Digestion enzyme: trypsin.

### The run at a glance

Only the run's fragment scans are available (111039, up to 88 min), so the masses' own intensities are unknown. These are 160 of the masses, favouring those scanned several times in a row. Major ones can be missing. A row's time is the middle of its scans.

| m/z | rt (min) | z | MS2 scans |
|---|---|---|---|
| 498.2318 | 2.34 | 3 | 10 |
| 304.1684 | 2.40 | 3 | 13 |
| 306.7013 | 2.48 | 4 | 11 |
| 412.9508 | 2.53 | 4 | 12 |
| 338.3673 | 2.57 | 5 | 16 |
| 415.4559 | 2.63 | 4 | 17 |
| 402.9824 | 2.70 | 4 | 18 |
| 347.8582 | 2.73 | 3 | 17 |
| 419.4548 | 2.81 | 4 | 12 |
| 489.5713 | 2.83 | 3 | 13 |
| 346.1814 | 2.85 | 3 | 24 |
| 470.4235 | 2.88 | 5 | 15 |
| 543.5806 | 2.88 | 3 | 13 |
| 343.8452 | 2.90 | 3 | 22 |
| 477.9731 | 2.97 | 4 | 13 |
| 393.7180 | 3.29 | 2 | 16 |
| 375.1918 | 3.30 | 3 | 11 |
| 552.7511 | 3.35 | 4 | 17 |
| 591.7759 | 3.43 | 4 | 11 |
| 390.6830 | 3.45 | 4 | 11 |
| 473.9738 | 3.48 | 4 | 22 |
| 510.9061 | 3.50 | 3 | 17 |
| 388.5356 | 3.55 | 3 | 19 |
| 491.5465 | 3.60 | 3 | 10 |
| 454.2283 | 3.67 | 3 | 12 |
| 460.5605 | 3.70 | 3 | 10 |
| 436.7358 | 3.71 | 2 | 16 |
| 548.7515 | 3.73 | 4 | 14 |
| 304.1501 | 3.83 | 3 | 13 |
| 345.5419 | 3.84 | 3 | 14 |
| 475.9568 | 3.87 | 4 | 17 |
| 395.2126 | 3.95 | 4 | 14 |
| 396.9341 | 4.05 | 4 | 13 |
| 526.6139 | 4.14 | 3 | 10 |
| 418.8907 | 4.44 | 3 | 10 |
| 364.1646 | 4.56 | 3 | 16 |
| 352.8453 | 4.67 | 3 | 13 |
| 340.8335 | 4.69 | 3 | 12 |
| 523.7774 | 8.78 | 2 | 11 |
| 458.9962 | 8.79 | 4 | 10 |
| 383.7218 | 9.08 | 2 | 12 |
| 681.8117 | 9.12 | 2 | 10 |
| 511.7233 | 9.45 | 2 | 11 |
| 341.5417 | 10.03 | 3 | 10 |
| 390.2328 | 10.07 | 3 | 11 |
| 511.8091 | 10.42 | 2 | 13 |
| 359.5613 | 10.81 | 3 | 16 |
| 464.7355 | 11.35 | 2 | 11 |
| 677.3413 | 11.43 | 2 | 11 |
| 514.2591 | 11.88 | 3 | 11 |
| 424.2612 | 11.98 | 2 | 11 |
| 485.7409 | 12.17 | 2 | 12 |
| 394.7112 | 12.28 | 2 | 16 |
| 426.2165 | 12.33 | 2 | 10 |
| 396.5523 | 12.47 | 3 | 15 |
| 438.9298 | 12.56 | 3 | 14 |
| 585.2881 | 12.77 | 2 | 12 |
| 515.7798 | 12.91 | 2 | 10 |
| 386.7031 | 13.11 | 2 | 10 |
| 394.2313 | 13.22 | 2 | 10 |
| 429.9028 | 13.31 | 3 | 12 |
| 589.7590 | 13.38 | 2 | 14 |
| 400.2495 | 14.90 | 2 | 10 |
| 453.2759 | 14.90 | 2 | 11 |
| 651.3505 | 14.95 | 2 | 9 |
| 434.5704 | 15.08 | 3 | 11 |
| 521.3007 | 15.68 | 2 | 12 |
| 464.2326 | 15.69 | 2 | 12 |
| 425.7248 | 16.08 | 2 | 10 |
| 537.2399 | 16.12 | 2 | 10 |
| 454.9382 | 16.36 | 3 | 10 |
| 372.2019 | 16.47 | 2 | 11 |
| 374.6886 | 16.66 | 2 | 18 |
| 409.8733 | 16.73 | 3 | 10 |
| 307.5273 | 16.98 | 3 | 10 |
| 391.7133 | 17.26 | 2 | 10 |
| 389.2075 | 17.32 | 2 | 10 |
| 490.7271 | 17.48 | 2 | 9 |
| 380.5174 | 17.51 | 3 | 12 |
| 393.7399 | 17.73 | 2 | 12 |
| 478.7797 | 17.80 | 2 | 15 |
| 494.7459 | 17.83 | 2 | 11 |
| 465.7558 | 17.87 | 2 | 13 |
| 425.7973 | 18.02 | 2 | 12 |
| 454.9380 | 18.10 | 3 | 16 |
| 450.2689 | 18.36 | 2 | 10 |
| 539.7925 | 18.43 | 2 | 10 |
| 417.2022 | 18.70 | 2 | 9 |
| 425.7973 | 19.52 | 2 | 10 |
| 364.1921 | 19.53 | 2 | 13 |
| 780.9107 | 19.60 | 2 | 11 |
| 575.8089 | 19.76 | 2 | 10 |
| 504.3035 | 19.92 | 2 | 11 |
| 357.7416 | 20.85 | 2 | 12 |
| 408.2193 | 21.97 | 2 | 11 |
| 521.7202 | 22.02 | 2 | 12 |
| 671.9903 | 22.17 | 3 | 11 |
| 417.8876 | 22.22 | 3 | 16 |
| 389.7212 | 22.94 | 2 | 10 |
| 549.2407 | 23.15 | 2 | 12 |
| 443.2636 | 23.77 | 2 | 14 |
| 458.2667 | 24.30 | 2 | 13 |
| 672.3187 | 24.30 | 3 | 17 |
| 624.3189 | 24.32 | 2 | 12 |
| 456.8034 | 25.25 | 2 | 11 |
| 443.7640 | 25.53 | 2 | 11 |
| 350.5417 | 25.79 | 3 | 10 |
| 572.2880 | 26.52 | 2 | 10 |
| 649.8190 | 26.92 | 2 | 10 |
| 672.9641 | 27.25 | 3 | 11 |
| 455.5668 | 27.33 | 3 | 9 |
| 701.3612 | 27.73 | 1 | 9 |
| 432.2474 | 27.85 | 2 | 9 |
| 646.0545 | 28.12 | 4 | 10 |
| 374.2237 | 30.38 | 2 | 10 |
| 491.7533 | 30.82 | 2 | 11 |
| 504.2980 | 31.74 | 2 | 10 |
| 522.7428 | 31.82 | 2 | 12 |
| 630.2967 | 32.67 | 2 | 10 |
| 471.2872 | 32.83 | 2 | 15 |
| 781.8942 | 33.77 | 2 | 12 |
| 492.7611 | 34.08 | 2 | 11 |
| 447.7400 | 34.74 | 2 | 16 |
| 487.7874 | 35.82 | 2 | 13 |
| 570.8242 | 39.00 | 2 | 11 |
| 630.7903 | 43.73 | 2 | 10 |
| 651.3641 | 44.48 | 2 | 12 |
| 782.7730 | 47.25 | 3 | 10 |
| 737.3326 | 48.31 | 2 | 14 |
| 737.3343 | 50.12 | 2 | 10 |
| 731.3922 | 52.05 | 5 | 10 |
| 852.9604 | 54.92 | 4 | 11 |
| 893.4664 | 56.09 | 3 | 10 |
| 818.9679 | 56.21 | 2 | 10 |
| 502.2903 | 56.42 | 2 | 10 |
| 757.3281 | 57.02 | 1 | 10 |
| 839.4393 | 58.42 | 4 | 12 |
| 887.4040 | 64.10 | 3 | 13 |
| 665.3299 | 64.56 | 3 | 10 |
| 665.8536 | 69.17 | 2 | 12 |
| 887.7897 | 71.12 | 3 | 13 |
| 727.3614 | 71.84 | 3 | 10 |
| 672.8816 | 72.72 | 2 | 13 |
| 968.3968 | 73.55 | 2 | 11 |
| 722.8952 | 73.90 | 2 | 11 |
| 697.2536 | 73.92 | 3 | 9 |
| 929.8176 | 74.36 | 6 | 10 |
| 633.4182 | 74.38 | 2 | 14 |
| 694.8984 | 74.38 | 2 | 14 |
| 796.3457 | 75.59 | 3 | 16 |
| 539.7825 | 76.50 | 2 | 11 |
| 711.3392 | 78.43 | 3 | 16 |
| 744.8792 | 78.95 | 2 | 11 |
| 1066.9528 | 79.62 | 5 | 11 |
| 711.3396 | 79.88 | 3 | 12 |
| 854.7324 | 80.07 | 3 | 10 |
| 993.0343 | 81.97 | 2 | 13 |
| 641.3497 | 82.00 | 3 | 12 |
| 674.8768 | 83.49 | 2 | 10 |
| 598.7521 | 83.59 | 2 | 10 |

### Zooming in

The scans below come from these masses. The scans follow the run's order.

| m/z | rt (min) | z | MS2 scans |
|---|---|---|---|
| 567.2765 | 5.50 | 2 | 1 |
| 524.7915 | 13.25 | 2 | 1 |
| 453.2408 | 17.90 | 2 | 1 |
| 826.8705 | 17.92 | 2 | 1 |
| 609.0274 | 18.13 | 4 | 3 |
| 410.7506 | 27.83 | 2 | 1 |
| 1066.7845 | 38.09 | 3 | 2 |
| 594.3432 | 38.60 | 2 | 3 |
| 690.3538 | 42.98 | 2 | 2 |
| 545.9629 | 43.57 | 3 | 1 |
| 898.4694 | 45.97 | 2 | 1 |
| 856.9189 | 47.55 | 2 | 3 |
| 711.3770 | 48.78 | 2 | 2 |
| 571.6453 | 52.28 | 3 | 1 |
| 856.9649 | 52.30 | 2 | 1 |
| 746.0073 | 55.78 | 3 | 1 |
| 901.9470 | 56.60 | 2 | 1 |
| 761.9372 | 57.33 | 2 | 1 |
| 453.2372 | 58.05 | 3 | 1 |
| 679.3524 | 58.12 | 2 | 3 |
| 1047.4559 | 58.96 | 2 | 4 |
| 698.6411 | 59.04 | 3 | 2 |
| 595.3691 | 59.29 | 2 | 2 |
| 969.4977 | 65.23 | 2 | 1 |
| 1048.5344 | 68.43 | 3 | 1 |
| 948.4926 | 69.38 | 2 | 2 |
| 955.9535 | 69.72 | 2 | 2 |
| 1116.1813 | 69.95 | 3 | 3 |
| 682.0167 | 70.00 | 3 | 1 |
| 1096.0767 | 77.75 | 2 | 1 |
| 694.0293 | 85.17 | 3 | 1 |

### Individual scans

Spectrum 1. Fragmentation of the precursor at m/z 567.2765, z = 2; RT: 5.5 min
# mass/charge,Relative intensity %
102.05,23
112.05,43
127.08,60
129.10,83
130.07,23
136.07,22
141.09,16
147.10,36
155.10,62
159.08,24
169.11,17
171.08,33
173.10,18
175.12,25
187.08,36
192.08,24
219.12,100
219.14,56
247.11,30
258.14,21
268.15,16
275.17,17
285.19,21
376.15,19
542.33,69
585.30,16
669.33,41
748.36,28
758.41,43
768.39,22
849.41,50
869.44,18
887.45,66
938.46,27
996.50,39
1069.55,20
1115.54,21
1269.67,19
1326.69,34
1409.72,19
Possible sequences:
#1 M(+15.99)VESEPAVQK: highly likely, 90%
Explained peaks:
- 275.17: y2
- 542.33: y5
- 758.41: y7
- 887.45: y8
- 247.11: b2
- 376.15: b3
- 869.44: y8-H2O
- 219.12: a2
- 102.05: imm. E

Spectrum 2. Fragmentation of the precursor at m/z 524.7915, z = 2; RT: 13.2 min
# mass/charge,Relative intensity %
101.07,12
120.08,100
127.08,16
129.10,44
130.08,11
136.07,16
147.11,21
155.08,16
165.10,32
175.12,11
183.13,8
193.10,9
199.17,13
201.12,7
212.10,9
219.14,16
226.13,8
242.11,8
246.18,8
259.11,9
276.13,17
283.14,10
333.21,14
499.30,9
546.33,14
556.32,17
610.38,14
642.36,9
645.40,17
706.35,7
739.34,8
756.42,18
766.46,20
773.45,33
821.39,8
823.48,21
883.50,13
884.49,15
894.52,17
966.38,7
Possible sequences:
#1 FQQVNVSVK: almost certain, 99%
Explained peaks:
- 246.18: y2
- 333.21: y3
- 546.33: y5
- 645.40: y6
- 773.45: y7
- 276.13: b2
- 756.42: y7-NH3
- 883.50: y8-H2O
- 884.49: y8-NH3
- 259.11: b2-NH3
- 101.07: imm. Q
- 120.08: imm. F

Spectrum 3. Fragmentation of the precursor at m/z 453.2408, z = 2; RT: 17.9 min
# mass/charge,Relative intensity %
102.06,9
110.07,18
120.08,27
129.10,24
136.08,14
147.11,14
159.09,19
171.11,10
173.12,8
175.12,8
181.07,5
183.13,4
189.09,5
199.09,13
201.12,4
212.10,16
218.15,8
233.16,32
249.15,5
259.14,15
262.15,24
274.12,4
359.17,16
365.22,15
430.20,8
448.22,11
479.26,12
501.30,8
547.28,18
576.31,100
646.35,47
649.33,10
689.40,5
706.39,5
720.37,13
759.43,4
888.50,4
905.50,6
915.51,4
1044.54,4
Possible sequences:
#1 ESIPNFAK: almost certain, 99%
Explained peaks:
- 147.11: y1
- 218.15: y2
- 365.22: y3
- 479.26: y4
- 576.31: y5
- 689.40: y6
- 201.12: y2-NH3
- 102.06: a1
- 189.09: a2
- 359.17: int. PNF
- 430.20: int. PNFA
- 120.08: imm. F

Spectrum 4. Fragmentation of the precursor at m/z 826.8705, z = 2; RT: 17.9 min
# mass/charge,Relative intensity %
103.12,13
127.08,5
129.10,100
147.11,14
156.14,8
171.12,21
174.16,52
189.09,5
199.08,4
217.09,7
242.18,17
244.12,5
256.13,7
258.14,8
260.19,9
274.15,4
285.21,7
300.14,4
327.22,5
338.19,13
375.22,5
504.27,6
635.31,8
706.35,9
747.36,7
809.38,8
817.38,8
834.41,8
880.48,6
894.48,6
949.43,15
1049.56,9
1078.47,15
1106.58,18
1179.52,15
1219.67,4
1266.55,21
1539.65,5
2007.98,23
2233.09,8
Possible sequences:
#1 IGSESTEDQAMEDIK: almost certain, 99%
Explained peaks:
- 375.22: y3
- 504.27: y4
- 635.31: y5
- 706.35: y6
- 834.41: y7
- 949.43: y8
- 1078.47: y9
- 1179.52: y10
- 1266.55: y11
- 1539.65: y14
- 258.14: b3
- 129.10: y1-H2O
- 817.38: y7-NH3

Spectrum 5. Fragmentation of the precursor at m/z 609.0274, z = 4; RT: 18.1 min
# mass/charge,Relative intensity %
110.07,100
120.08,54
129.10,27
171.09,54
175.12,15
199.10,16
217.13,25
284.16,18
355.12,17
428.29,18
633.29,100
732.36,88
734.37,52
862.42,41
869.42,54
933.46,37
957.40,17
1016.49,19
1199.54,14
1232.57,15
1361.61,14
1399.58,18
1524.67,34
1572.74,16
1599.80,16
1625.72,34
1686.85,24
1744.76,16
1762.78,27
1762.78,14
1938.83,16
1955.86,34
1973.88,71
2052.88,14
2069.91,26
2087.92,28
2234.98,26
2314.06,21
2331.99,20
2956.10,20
Possible sequences:
#1 TPFNPNHTYESEFHVSQNER: almost certain, 99%
Explained peaks:
- 175.12: y1
- 633.29: y5
- 732.36: y6
- 869.42: y7
- 1016.49: y8
- 1232.57: y10
- 1361.61: y11
- 1524.67: y12
- 1625.72: y13
- 1762.78: y14
- 1973.88: y16
- 2087.92: y17
- 2234.98: y18
- 1744.76: y14-H2O
- 1955.86: y16-H2O
- 2069.91: y17-H2O
- 1399.58: b12-H2O
- 110.07: imm. H
- 120.08: imm. F

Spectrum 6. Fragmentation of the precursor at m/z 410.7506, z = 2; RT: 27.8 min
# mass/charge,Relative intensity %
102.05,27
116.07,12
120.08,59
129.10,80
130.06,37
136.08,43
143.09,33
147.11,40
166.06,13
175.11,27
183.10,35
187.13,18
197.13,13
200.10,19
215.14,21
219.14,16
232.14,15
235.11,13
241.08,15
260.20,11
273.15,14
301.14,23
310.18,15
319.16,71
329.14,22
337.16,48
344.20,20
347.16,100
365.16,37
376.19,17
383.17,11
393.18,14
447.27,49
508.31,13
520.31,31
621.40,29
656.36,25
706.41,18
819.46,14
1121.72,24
Possible sequences:
#1 AQLTFIK: highly likely, 95%
Explained peaks:
- 147.11: y1
- 260.20: y2
- 508.31: y4
- 621.40: y5
- 200.10: b2
- 129.10: y1-H2O
- 120.08: imm. F

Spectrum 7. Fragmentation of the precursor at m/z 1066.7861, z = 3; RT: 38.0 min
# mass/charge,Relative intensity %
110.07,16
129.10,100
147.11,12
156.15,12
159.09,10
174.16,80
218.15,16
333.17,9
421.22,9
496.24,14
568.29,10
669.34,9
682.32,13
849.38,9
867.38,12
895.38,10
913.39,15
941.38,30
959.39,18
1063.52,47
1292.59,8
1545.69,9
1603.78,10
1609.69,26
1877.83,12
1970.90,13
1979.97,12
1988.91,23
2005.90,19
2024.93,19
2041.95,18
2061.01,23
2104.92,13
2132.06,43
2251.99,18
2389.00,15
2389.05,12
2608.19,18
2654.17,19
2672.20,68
Possible sequences: none found

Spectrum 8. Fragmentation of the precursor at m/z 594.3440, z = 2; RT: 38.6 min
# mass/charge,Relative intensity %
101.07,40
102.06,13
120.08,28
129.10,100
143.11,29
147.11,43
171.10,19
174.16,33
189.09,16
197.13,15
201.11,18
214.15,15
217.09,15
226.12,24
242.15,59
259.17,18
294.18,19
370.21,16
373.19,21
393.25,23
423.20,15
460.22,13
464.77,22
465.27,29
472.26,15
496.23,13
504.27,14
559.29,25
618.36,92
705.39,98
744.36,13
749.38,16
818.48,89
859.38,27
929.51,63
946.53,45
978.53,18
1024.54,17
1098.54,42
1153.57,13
Possible sequences:
#1 AGIQLSPQFVK: almost certain, 99%
Explained peaks:
- 393.25: y3
- 618.36: y5
- 705.39: y6
- 818.48: y7
- 946.53: y8
- 242.15: b3
- 370.21: b4
- 929.51: y8-NH3
- 464.77: y8-H2O++
- 1024.54: b10-NH3
- 101.07: a2
- 214.15: a3
- 226.12: int. PQ
- 373.19: int. PQF
- 460.22: int. SPQF
- 472.26: int. PQFV
- 120.08: imm. F

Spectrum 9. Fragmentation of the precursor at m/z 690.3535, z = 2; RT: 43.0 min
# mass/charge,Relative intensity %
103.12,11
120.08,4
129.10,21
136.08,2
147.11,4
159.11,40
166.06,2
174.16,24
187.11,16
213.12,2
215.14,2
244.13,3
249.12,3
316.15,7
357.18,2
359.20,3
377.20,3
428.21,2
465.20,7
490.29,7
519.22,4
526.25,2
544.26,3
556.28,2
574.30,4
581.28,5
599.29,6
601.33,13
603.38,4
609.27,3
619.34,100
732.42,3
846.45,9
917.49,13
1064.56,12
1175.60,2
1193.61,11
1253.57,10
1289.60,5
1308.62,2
Possible sequences:
#1 SVEFANEILETK: almost certain, 99%
Explained peaks:
- 147.11: y1
- 377.20: y3
- 490.29: y4
- 732.42: y6
- 846.45: y7
- 917.49: y8
- 1064.56: y9
- 1193.61: y10
- 187.11: b2
- 316.15: b3
- 129.10: y1-H2O
- 1175.60: y10-H2O
- 159.11: a2
- 357.18: int. NEI
- 428.21: int. ANEI
- 120.08: imm. F

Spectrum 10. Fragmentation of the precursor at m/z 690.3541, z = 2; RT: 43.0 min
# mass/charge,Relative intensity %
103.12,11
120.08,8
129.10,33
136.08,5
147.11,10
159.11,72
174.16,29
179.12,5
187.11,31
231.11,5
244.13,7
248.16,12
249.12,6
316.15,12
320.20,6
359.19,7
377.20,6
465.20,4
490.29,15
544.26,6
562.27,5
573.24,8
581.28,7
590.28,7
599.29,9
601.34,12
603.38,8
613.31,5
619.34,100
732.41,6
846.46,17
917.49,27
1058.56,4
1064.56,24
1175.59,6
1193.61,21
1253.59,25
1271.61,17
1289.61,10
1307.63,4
The same precursor as scan 9 and at about the same time. Recurring here: that scan's b3, y3, y4, y6, y7, y8, y9 and y10.
Possible sequences:
#1 SVEFANEILETK: almost certain, 99%
Explained peaks:
- 377.20: y3
- 490.29: y4
- 603.38: y5
- 732.41: y6
- 846.46: y7
- 917.49: y8
- 1064.56: y9
- 1193.61: y10
- 187.11: b2
- 316.15: b3
- 129.10: y1-H2O
- 359.19: y3-H2O
- 1175.59: y10-H2O
- 159.11: a2
- 120.08: imm. F

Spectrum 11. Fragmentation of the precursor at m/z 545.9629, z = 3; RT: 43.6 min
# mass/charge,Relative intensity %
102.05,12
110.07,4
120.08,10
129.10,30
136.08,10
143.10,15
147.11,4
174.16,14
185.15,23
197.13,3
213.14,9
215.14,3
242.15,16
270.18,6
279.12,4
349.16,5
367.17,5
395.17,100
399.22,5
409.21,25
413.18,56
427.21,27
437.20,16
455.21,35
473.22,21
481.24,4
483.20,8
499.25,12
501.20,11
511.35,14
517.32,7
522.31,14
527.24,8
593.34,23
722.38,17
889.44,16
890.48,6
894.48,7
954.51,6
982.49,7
Possible sequences:
#1 LVGLATGEATEALYAR with an M+1 precursor: highly likely, 90%
Explained peaks:
- 522.31: y4
- 593.34: y5
- 722.38: y6
- 894.48: y8
- 270.18: b3
- 102.05: imm. E
- 136.08: imm. Y

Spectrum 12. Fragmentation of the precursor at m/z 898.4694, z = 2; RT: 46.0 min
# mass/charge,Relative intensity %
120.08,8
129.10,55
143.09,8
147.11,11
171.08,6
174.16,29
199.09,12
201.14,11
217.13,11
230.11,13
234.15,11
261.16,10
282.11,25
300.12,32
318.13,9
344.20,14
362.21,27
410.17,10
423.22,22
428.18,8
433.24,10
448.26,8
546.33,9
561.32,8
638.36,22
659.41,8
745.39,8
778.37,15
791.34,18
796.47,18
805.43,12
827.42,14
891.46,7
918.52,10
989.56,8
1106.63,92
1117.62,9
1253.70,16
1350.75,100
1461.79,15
Possible sequences:
#1 (+42.01)-SSTQPFPNVHLLAQSK: almost certain, 99%
Explained peaks:
- 147.11: y1
- 362.21: y3
- 433.24: y4
- 546.33: y5
- 659.41: y6
- 796.47: y7
- 448.26: y8++
- 1106.63: y10
- 1253.70: y11
- 1350.75: y12
- 318.13: b3
- 129.10: y1-H2O
- 344.20: y3-H2O
- 1461.79: y13-NH3
- 300.12: b3-H2O
- 428.18: b4-H2O
- 230.11: int. TQ
- 561.32: int. PNVHL
- 120.08: imm. F

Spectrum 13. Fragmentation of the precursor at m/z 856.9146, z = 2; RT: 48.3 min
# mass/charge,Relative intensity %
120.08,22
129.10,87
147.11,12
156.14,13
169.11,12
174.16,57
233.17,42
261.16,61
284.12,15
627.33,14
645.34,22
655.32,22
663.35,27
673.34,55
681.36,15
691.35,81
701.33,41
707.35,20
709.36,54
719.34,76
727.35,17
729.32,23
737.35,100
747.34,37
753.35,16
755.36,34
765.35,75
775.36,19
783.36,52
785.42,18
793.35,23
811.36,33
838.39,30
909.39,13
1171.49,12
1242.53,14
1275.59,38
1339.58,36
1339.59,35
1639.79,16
Possible sequences:
#1 IFIPADFADEM(+15.99)VSNK: highly likely, 85%
#2 anything else: less likely, 15%
Explained peaks:
- 909.39: y8
- 1171.49: y10
- 1242.53: y11
- 1339.58: y12
- 261.16: b2
- 129.10: y1-H2O
- 1275.59: y12-CH4SO
- 233.17: a2
- 120.08: imm. F

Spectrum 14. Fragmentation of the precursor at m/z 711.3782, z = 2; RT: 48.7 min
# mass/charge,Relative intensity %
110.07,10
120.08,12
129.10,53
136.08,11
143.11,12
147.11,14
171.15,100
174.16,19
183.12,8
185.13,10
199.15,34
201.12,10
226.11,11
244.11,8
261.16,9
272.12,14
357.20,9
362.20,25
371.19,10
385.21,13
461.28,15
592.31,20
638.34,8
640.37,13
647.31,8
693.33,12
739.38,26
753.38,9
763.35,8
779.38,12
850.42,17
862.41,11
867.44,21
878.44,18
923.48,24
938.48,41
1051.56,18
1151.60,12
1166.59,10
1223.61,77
Possible sequences:
#1 VVGDLAQFMVTNK: almost certain, 99%
Explained peaks:
- 147.11: y1
- 261.16: y2
- 362.20: y3
- 461.28: y4
- 592.31: y5
- 739.38: y6
- 867.44: y7
- 938.48: y8
- 1051.56: y9
- 1166.59: y10
- 1223.61: y11
- 199.15: b2
- 371.19: b4
- 129.10: y1-H2O
- 850.42: y7-NH3
- 201.12: int. VT
- 272.12: int. VGD
- 385.21: int. VGDL
- 120.08: imm. F

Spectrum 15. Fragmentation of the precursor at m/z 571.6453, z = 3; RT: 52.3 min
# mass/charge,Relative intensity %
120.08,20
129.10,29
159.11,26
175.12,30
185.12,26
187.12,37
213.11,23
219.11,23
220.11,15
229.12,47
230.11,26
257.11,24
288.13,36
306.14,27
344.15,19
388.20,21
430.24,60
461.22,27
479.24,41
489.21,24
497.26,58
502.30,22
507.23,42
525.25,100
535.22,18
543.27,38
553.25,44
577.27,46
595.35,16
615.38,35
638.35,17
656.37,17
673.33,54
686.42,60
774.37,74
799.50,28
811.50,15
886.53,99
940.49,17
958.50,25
Possible sequences:
#1 QDSVLLVALTNEPSAR: highly likely, 90%
Explained peaks:
- 175.12: y1
- 430.24: y4
- 673.33: y6
- 774.37: y7
- 958.50: y9
- 656.37: b6
- 940.49: y9-H2O
- 638.35: b6-H2O

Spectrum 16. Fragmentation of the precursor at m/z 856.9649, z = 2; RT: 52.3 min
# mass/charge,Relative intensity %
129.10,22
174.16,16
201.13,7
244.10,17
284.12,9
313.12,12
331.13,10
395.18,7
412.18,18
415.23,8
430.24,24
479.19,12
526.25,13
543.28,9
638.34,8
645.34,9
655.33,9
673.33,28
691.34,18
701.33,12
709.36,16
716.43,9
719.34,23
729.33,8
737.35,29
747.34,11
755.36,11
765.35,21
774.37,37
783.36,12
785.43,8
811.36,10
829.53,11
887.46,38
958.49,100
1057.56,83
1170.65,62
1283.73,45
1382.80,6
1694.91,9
The same neutral mass as scan 15, in a different charge state and at about the same time. The peaks in common include that scan's y4, y6, y7 and y9.
Possible sequences:
#1 QDSVLLVALTNEPSAR: almost certain, 99%
Explained peaks:
- 430.24: y4
- 673.33: y6
- 774.37: y7
- 887.46: y8
- 958.49: y9
- 1057.56: y10
- 1170.65: y11
- 1283.73: y12
- 1382.80: y13
- 331.13: b3
- 543.28: b5
- 313.12: b3-H2O
- 412.18: b4-H2O
- 526.25: b5-NH3
- 638.34: b6-H2O

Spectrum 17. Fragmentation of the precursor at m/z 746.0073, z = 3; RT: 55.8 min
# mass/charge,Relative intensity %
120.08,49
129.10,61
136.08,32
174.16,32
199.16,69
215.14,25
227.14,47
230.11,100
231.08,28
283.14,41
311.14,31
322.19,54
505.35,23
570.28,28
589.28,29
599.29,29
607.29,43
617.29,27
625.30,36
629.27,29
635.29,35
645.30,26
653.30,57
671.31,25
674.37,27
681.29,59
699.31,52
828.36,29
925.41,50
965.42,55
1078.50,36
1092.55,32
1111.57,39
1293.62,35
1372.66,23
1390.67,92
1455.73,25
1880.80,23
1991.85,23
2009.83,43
Possible sequences:
#1 ILEEDDDQSLIHEFDDFR: highly likely, 90%
Explained peaks:
- 322.19: y2
- 699.31: y5
- 828.36: y6
- 965.42: y7
- 1078.50: y8
- 1880.80: y15
- 2009.83: y16
- 681.29: y5-H2O
- 1991.85: y16-H2O
- 1390.67: b12-H2O
- 120.08: imm. F

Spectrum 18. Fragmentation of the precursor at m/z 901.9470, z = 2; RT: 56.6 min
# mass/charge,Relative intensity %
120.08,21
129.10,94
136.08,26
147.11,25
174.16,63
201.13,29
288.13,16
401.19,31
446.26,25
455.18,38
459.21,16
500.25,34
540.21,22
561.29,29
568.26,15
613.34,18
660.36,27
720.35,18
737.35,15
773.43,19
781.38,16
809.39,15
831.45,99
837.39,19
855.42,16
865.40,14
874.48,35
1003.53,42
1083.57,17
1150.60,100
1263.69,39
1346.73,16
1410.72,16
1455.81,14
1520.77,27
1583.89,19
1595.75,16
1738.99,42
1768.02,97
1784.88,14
Possible sequences:
#1 YTQM(+15.99)IFETIVDGEIK: almost certain, 99%
Explained peaks:
- 446.26: y4
- 561.29: y5
- 660.36: y6
- 773.43: y7
- 874.48: y8
- 1003.53: y9
- 1150.60: y10
- 1263.69: y11
- 1410.72: y12
- 540.21: b4
- 129.10: y1-H2O
- 1346.73: y12-CH4SO
- 1520.77: y13-H2O
- 120.08: imm. F
- 136.08: imm. Y

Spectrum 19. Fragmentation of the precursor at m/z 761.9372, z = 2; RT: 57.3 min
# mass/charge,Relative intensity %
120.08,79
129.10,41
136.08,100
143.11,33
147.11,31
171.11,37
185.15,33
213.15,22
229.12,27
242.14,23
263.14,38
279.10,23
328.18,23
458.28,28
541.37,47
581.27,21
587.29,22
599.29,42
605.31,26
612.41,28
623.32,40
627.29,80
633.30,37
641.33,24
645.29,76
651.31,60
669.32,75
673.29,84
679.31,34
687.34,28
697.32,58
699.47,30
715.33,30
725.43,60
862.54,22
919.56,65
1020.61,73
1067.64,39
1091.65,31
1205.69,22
Possible sequences:
#1 IGFNATGYAGLVLVK: almost certain, 99%
Explained peaks:
- 699.47: y7
- 862.54: y8
- 919.56: y9
- 1020.61: y10
- 1091.65: y11
- 1205.69: y12
- 171.11: b2
- 587.29: b6-NH3
- 120.08: imm. F
- 136.08: imm. Y

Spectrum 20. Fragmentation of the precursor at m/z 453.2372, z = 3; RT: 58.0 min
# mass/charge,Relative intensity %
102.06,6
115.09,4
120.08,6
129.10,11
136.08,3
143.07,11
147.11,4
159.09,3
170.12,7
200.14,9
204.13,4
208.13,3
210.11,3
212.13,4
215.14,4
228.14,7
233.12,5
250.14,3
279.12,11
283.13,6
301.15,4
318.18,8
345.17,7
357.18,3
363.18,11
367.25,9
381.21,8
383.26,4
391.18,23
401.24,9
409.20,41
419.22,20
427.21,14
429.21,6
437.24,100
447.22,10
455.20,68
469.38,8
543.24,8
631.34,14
Possible sequences:
#1 NLEDAIAALENGK: almost certain, 99%
Explained peaks:
- 147.11: y1
- 204.13: y2
- 318.18: y3
- 447.22: y4
- 631.34: y6
- 228.14: b2
- 357.18: b3
- 543.24: b5
- 129.10: y1-H2O
- 301.15: y3-NH3
- 429.21: y4-H2O
- 200.14: a2
- 102.06: imm. E

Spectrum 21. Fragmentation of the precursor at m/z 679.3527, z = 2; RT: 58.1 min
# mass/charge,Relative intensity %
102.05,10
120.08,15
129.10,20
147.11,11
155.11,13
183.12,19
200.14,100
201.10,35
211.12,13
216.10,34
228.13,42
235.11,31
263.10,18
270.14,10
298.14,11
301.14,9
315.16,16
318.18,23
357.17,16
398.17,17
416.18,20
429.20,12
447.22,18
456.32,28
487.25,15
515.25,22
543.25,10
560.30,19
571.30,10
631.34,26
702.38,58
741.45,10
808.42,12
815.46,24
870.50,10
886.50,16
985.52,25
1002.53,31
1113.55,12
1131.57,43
Same neutral mass as scan 20, at another charge and at about the same time. The peaks in common include that scan's b2, b3, y3, y4 and y6.
Possible sequences:
#1 NLEDAIAALENGK: almost certain, 99%
Explained peaks:
- 318.18: y3
- 447.22: y4
- 560.30: y5
- 631.34: y6
- 702.38: y7
- 815.46: y8
- 886.50: y9
- 228.13: b2
- 357.17: b3
- 429.20: y4-H2O
- 1113.55: y11-NH3
- 200.14: a2
- 102.05: imm. E

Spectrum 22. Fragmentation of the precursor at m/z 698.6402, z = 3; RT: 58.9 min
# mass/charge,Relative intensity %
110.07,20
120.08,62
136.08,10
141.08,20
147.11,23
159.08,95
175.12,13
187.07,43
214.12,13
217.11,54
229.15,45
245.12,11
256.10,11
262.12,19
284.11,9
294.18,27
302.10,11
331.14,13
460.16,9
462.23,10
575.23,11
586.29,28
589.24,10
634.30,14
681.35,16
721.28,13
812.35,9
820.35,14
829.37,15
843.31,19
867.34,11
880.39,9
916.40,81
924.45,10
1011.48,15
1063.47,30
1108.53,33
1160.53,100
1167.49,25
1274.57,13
Possible sequences:
#1 DADGTFNVNPFSQDYEFK: almost certain, 99%
Explained peaks:
- 147.11: y1
- 294.18: y2
- 586.29: y4
- 829.37: y6
- 916.40: y7
- 1063.47: y8
- 1160.53: y9
- 1274.57: y10
- 187.07: b2
- 302.10: b3
- 721.28: b7
- 820.35: b8
- 812.35: y6-NH3
- 159.08: a2
- 214.12: int. NV
- 262.12: int. FN
- 462.23: int. TFNV
- 120.08: imm. F
- 136.08: imm. Y

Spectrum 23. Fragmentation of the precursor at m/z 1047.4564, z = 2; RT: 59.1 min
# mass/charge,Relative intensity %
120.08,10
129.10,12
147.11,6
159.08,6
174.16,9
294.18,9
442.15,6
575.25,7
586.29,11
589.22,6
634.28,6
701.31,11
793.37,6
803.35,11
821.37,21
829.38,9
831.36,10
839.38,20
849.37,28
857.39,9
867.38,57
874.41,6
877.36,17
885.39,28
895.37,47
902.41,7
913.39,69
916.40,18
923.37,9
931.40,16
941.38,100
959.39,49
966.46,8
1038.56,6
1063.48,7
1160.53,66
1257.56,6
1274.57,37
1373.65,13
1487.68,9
Same neutral mass as scan 22, in a different charge state and at about the same time. Recurring here: scan 22's y1, y2, y4, y6, y7, y8, y9 and y10.
Possible sequences:
#1 DADGTFNVNPFSQDYEFK: almost certain, 99%
Explained peaks:
- 147.11: y1
- 294.18: y2
- 586.29: y4
- 701.31: y5
- 829.38: y6
- 916.40: y7
- 1063.48: y8
- 1160.53: y9
- 1274.57: y10
- 1373.65: y11
- 1487.68: y12
- 129.10: y1-H2O
- 442.15: b5-H2O
- 589.22: b6-H2O
- 159.08: a2
- 575.25: int. PFSQD
- 120.08: imm. F

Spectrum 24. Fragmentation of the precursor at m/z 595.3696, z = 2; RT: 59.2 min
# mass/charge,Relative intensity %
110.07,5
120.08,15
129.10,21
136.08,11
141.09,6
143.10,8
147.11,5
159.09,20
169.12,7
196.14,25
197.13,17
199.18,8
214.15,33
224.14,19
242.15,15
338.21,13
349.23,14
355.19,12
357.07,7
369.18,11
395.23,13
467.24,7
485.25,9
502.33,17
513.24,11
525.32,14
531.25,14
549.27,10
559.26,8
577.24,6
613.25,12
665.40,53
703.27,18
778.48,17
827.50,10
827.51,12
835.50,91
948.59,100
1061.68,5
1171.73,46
Possible sequences:
#1 QLLGLYTIIR: almost certain, 99%
Explained peaks:
- 502.33: y4
- 665.40: y5
- 778.48: y6
- 835.50: y7
- 948.59: y8
- 1061.68: y9
- 242.15: b2
- 224.14: b2-H2O
- 338.21: b3-NH3
- 395.23: b4-NH3
- 214.15: a2
- 136.08: imm. Y

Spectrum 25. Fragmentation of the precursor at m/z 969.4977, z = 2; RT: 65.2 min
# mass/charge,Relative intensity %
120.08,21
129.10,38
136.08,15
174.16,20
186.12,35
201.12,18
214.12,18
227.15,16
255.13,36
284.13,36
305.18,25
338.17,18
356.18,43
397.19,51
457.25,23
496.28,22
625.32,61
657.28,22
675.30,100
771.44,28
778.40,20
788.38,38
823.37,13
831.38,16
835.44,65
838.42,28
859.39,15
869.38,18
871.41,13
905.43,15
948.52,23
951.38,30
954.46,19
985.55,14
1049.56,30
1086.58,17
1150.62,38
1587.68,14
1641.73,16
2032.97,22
Possible sequences:
#1 (+26.02)-IDTFGDLTTIGGAM(+15.99)VVTGK: highly likely, 90%
Explained peaks:
- 305.18: y3
- 778.40: y8
- 835.44: y9
- 948.52: y10
- 1049.56: y11
- 1150.62: y12
- 255.13: b2
- 356.18: b3
- 675.30: b6
- 788.38: b7
- 129.10: y1-H2O
- 186.12: y2-H2O
- 771.44: y9-CH4SO
- 338.17: b3-H2O
- 657.28: b6-H2O
- 871.41: b8-H2O
- 120.08: imm. F

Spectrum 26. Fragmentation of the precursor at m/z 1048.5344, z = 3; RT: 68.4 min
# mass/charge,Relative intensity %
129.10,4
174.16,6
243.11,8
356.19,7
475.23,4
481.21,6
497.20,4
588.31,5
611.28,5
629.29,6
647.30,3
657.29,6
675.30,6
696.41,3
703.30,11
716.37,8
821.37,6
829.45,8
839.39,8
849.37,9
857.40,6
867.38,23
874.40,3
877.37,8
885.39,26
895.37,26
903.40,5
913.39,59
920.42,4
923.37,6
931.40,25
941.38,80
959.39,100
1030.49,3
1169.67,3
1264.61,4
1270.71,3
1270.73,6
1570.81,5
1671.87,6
Possible sequences: no reliable match

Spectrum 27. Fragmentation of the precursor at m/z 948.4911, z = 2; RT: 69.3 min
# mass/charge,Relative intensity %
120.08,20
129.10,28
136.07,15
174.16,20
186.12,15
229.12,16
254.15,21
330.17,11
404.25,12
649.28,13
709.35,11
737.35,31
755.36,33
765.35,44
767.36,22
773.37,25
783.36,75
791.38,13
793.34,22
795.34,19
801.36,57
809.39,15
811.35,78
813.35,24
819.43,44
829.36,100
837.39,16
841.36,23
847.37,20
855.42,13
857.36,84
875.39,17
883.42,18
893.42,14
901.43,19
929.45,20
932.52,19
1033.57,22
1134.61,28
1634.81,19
Possible sequences:
#1 IDTFGDLTTIGGAMVVTGK: highly likely, 90%
Explained peaks:
- 404.25: y4
- 819.43: y9
- 932.52: y10
- 1033.57: y11
- 1134.61: y12
- 229.12: b2
- 330.17: b3
- 649.28: b6
- 120.08: imm. F

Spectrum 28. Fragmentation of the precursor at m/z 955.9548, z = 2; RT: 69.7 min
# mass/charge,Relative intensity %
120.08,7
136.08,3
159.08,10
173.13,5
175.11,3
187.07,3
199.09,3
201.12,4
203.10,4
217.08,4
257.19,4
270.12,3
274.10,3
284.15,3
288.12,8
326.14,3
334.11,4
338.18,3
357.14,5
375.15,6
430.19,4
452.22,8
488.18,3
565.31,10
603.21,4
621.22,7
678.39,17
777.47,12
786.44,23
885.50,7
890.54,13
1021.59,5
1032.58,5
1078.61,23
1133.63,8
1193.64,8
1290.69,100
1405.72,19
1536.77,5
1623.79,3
Possible sequences:
#1 TGESMDPDGMLVLLNYR: almost certain, 99%
Explained peaks:
- 338.18: y2
- 452.22: y3
- 565.31: y4
- 678.39: y5
- 777.47: y6
- 890.54: y7
- 1021.59: y8
- 1078.61: y9
- 1193.64: y10
- 1290.69: y11
- 1405.72: y12
- 1536.77: y13
- 1623.79: y14
- 159.08: b2
- 288.12: b3
- 375.15: b4
- 621.22: b6
- 357.14: b4-H2O
- 488.18: b5-H2O
- 603.21: b6-H2O
- 187.07: int. GE
- 217.08: int. ES
- 274.10: int. GES
- 334.11: int. SMD
- 136.08: imm. Y

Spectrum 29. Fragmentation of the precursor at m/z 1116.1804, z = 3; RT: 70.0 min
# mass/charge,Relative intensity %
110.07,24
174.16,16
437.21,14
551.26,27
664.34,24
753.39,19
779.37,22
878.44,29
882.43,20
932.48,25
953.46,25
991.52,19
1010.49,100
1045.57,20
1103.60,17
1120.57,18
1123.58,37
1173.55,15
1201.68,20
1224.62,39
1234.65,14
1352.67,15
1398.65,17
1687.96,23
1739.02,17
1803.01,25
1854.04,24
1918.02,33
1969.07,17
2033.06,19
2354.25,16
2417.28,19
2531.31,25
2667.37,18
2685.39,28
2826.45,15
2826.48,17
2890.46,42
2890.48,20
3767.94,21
Possible sequences:
#1 VGEGPFPTEQLNEYGDM(+15.99)LQTIGAEYGVTTGR with an M+1 precursor: about even, 55%
#2 VGEGPFPTEQLN(+0.98)EYGDM(+15.99)LQTIGAEYGVTTGR: less likely, 25%
#3 VGEGPFPTEQ(+0.98)LNEYGDM(+15.99)LQTIGAEYGVTTGR: less likely, 5%
#4 anything else: less likely, 15%
Explained peaks under the best match:
- 753.39: y7
- 882.43: y8
- 953.46: y9
- 1010.49: y10
- 1123.58: y11
- 1224.62: y12
- 1352.67: y13
- 1398.65: b13

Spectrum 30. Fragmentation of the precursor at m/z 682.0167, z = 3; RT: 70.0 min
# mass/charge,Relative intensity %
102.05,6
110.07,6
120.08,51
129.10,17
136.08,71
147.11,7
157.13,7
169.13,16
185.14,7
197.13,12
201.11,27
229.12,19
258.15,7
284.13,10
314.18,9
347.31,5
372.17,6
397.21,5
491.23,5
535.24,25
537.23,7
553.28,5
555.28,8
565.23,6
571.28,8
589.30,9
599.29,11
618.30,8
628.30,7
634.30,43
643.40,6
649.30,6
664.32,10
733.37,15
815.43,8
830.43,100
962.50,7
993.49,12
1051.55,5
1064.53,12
Possible sequences:
#1 VEFGVLTSFAYPVVGSDEK: highly likely, 90%
Explained peaks:
- 147.11: y1
- 535.24: y5
- 634.30: y6
- 733.37: y7
- 830.43: y8
- 993.49: y9
- 1064.53: y10
- 1051.55: b10
- 129.10: y1-H2O
- 258.15: y2-H2O
- 815.43: b8-H2O
- 962.50: b9-H2O
- 197.13: int. PV
- 555.28: int. PVVGSD
- 102.05: imm. E
- 120.08: imm. F
- 136.08: imm. Y

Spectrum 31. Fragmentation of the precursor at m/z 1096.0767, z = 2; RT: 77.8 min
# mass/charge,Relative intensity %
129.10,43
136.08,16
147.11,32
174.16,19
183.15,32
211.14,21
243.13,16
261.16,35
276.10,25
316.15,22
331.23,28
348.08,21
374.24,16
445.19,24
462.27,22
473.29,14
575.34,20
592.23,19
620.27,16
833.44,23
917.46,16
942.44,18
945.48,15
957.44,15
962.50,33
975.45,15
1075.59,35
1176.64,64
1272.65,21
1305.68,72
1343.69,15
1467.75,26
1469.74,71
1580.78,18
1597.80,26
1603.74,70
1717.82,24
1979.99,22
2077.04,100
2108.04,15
Possible sequences:
#1 LPPYFDIAHFDTIADVLNK with an M+2 precursor: more likely than not, 75%
#2 anything else: less likely, 25%
Explained peaks:
- 147.11: y1
- 261.16: y2
- 374.24: y3
- 1272.65: y11
- 1343.69: y12
- 211.14: b2
- 917.46: b8
- 129.10: y1-H2O
- 183.15: a2
- 136.08: imm. Y

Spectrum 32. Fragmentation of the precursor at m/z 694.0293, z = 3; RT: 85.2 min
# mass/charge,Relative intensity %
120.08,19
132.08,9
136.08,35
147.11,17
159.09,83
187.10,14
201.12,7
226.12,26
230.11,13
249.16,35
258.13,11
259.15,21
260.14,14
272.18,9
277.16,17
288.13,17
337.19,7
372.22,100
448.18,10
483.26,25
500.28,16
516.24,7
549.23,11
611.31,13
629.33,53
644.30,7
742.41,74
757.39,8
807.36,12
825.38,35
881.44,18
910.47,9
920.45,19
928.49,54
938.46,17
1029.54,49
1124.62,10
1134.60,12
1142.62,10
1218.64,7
Possible sequences:
#1 LYTQGFDILTWLEQPQK: almost certain, 99%
Explained peaks:
- 372.22: y3
- 500.28: y4
- 629.33: y5
- 742.41: y6
- 928.49: y7
- 1029.54: y8
- 1142.62: y9
- 277.16: b2
- 825.38: b7
- 938.46: b8
- 483.26: y4-NH3
- 611.31: y5-H2O
- 910.47: y7-H2O
- 1124.62: y9-H2O
- 259.15: b2-H2O
- 807.36: b7-H2O
- 920.45: b8-H2O
- 249.16: a2
- 226.12: int. QP
- 260.14: int. TW-CO
- 288.13: int. TW
- 448.18: int. QGFD
- 120.08: imm. F
- 136.08: imm. Y
- 159.09: imm. W

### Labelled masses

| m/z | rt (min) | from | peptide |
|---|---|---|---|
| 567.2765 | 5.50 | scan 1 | M(+15.99)VESEPAVQK |
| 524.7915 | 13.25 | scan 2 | FQQVNVSVK |
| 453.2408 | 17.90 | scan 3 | ESIPNFAK |
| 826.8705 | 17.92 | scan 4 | IGSESTEDQAMEDIK |
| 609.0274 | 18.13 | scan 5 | TPFNPNHTYESEFHVSQNER |
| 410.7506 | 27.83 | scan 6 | AQLTFIK |
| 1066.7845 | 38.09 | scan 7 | unknown |
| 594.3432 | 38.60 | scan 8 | AGIQLSPQFVK |
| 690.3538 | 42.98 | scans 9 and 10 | SVEFANEILETK |
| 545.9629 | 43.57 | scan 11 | LVGLATGEATEALYAR with an M+1 precursor |
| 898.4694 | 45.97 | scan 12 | (+42.01)-SSTQPFPNVHLLAQSK |
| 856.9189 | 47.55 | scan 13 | IFIPADFADEM(+15.99)VSNK |
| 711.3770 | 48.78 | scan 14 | VVGDLAQFMVTNK |
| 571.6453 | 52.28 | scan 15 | QDSVLLVALTNEPSAR |
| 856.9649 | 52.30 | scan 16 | QDSVLLVALTNEPSAR |
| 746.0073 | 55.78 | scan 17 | ILEEDDDQSLIHEFDDFR |
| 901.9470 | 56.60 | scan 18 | YTQM(+15.99)IFETIVDGEIK |
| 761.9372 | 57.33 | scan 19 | IGFNATGYAGLVLVK |
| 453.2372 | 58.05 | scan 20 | NLEDAIAALENGK |
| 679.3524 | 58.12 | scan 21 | NLEDAIAALENGK |
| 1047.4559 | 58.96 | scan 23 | DADGTFNVNPFSQDYEFK |
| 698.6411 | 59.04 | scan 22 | DADGTFNVNPFSQDYEFK |
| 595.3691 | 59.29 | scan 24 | QLLGLYTIIR |
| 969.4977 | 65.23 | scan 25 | (+26.02)-IDTFGDLTTIGGAM(+15.99)VVTGK |
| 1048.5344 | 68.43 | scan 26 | unknown |
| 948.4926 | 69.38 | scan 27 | IDTFGDLTTIGGAMVVTGK |
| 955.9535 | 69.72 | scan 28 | TGESMDPDGMLVLLNYR |
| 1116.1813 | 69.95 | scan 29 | VGEGPFPTEQLNEYGDM(+15.99)LQTIGAEYGVTTGR with an M+1 precursor (uncertain) |
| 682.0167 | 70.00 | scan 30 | VEFGVLTSFAYPVVGSDEK |
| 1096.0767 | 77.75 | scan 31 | LPPYFDIAHFDTIADVLNK with an M+2 precursor (uncertain) |
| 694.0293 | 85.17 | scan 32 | LYTQGFDILTWLEQPQK |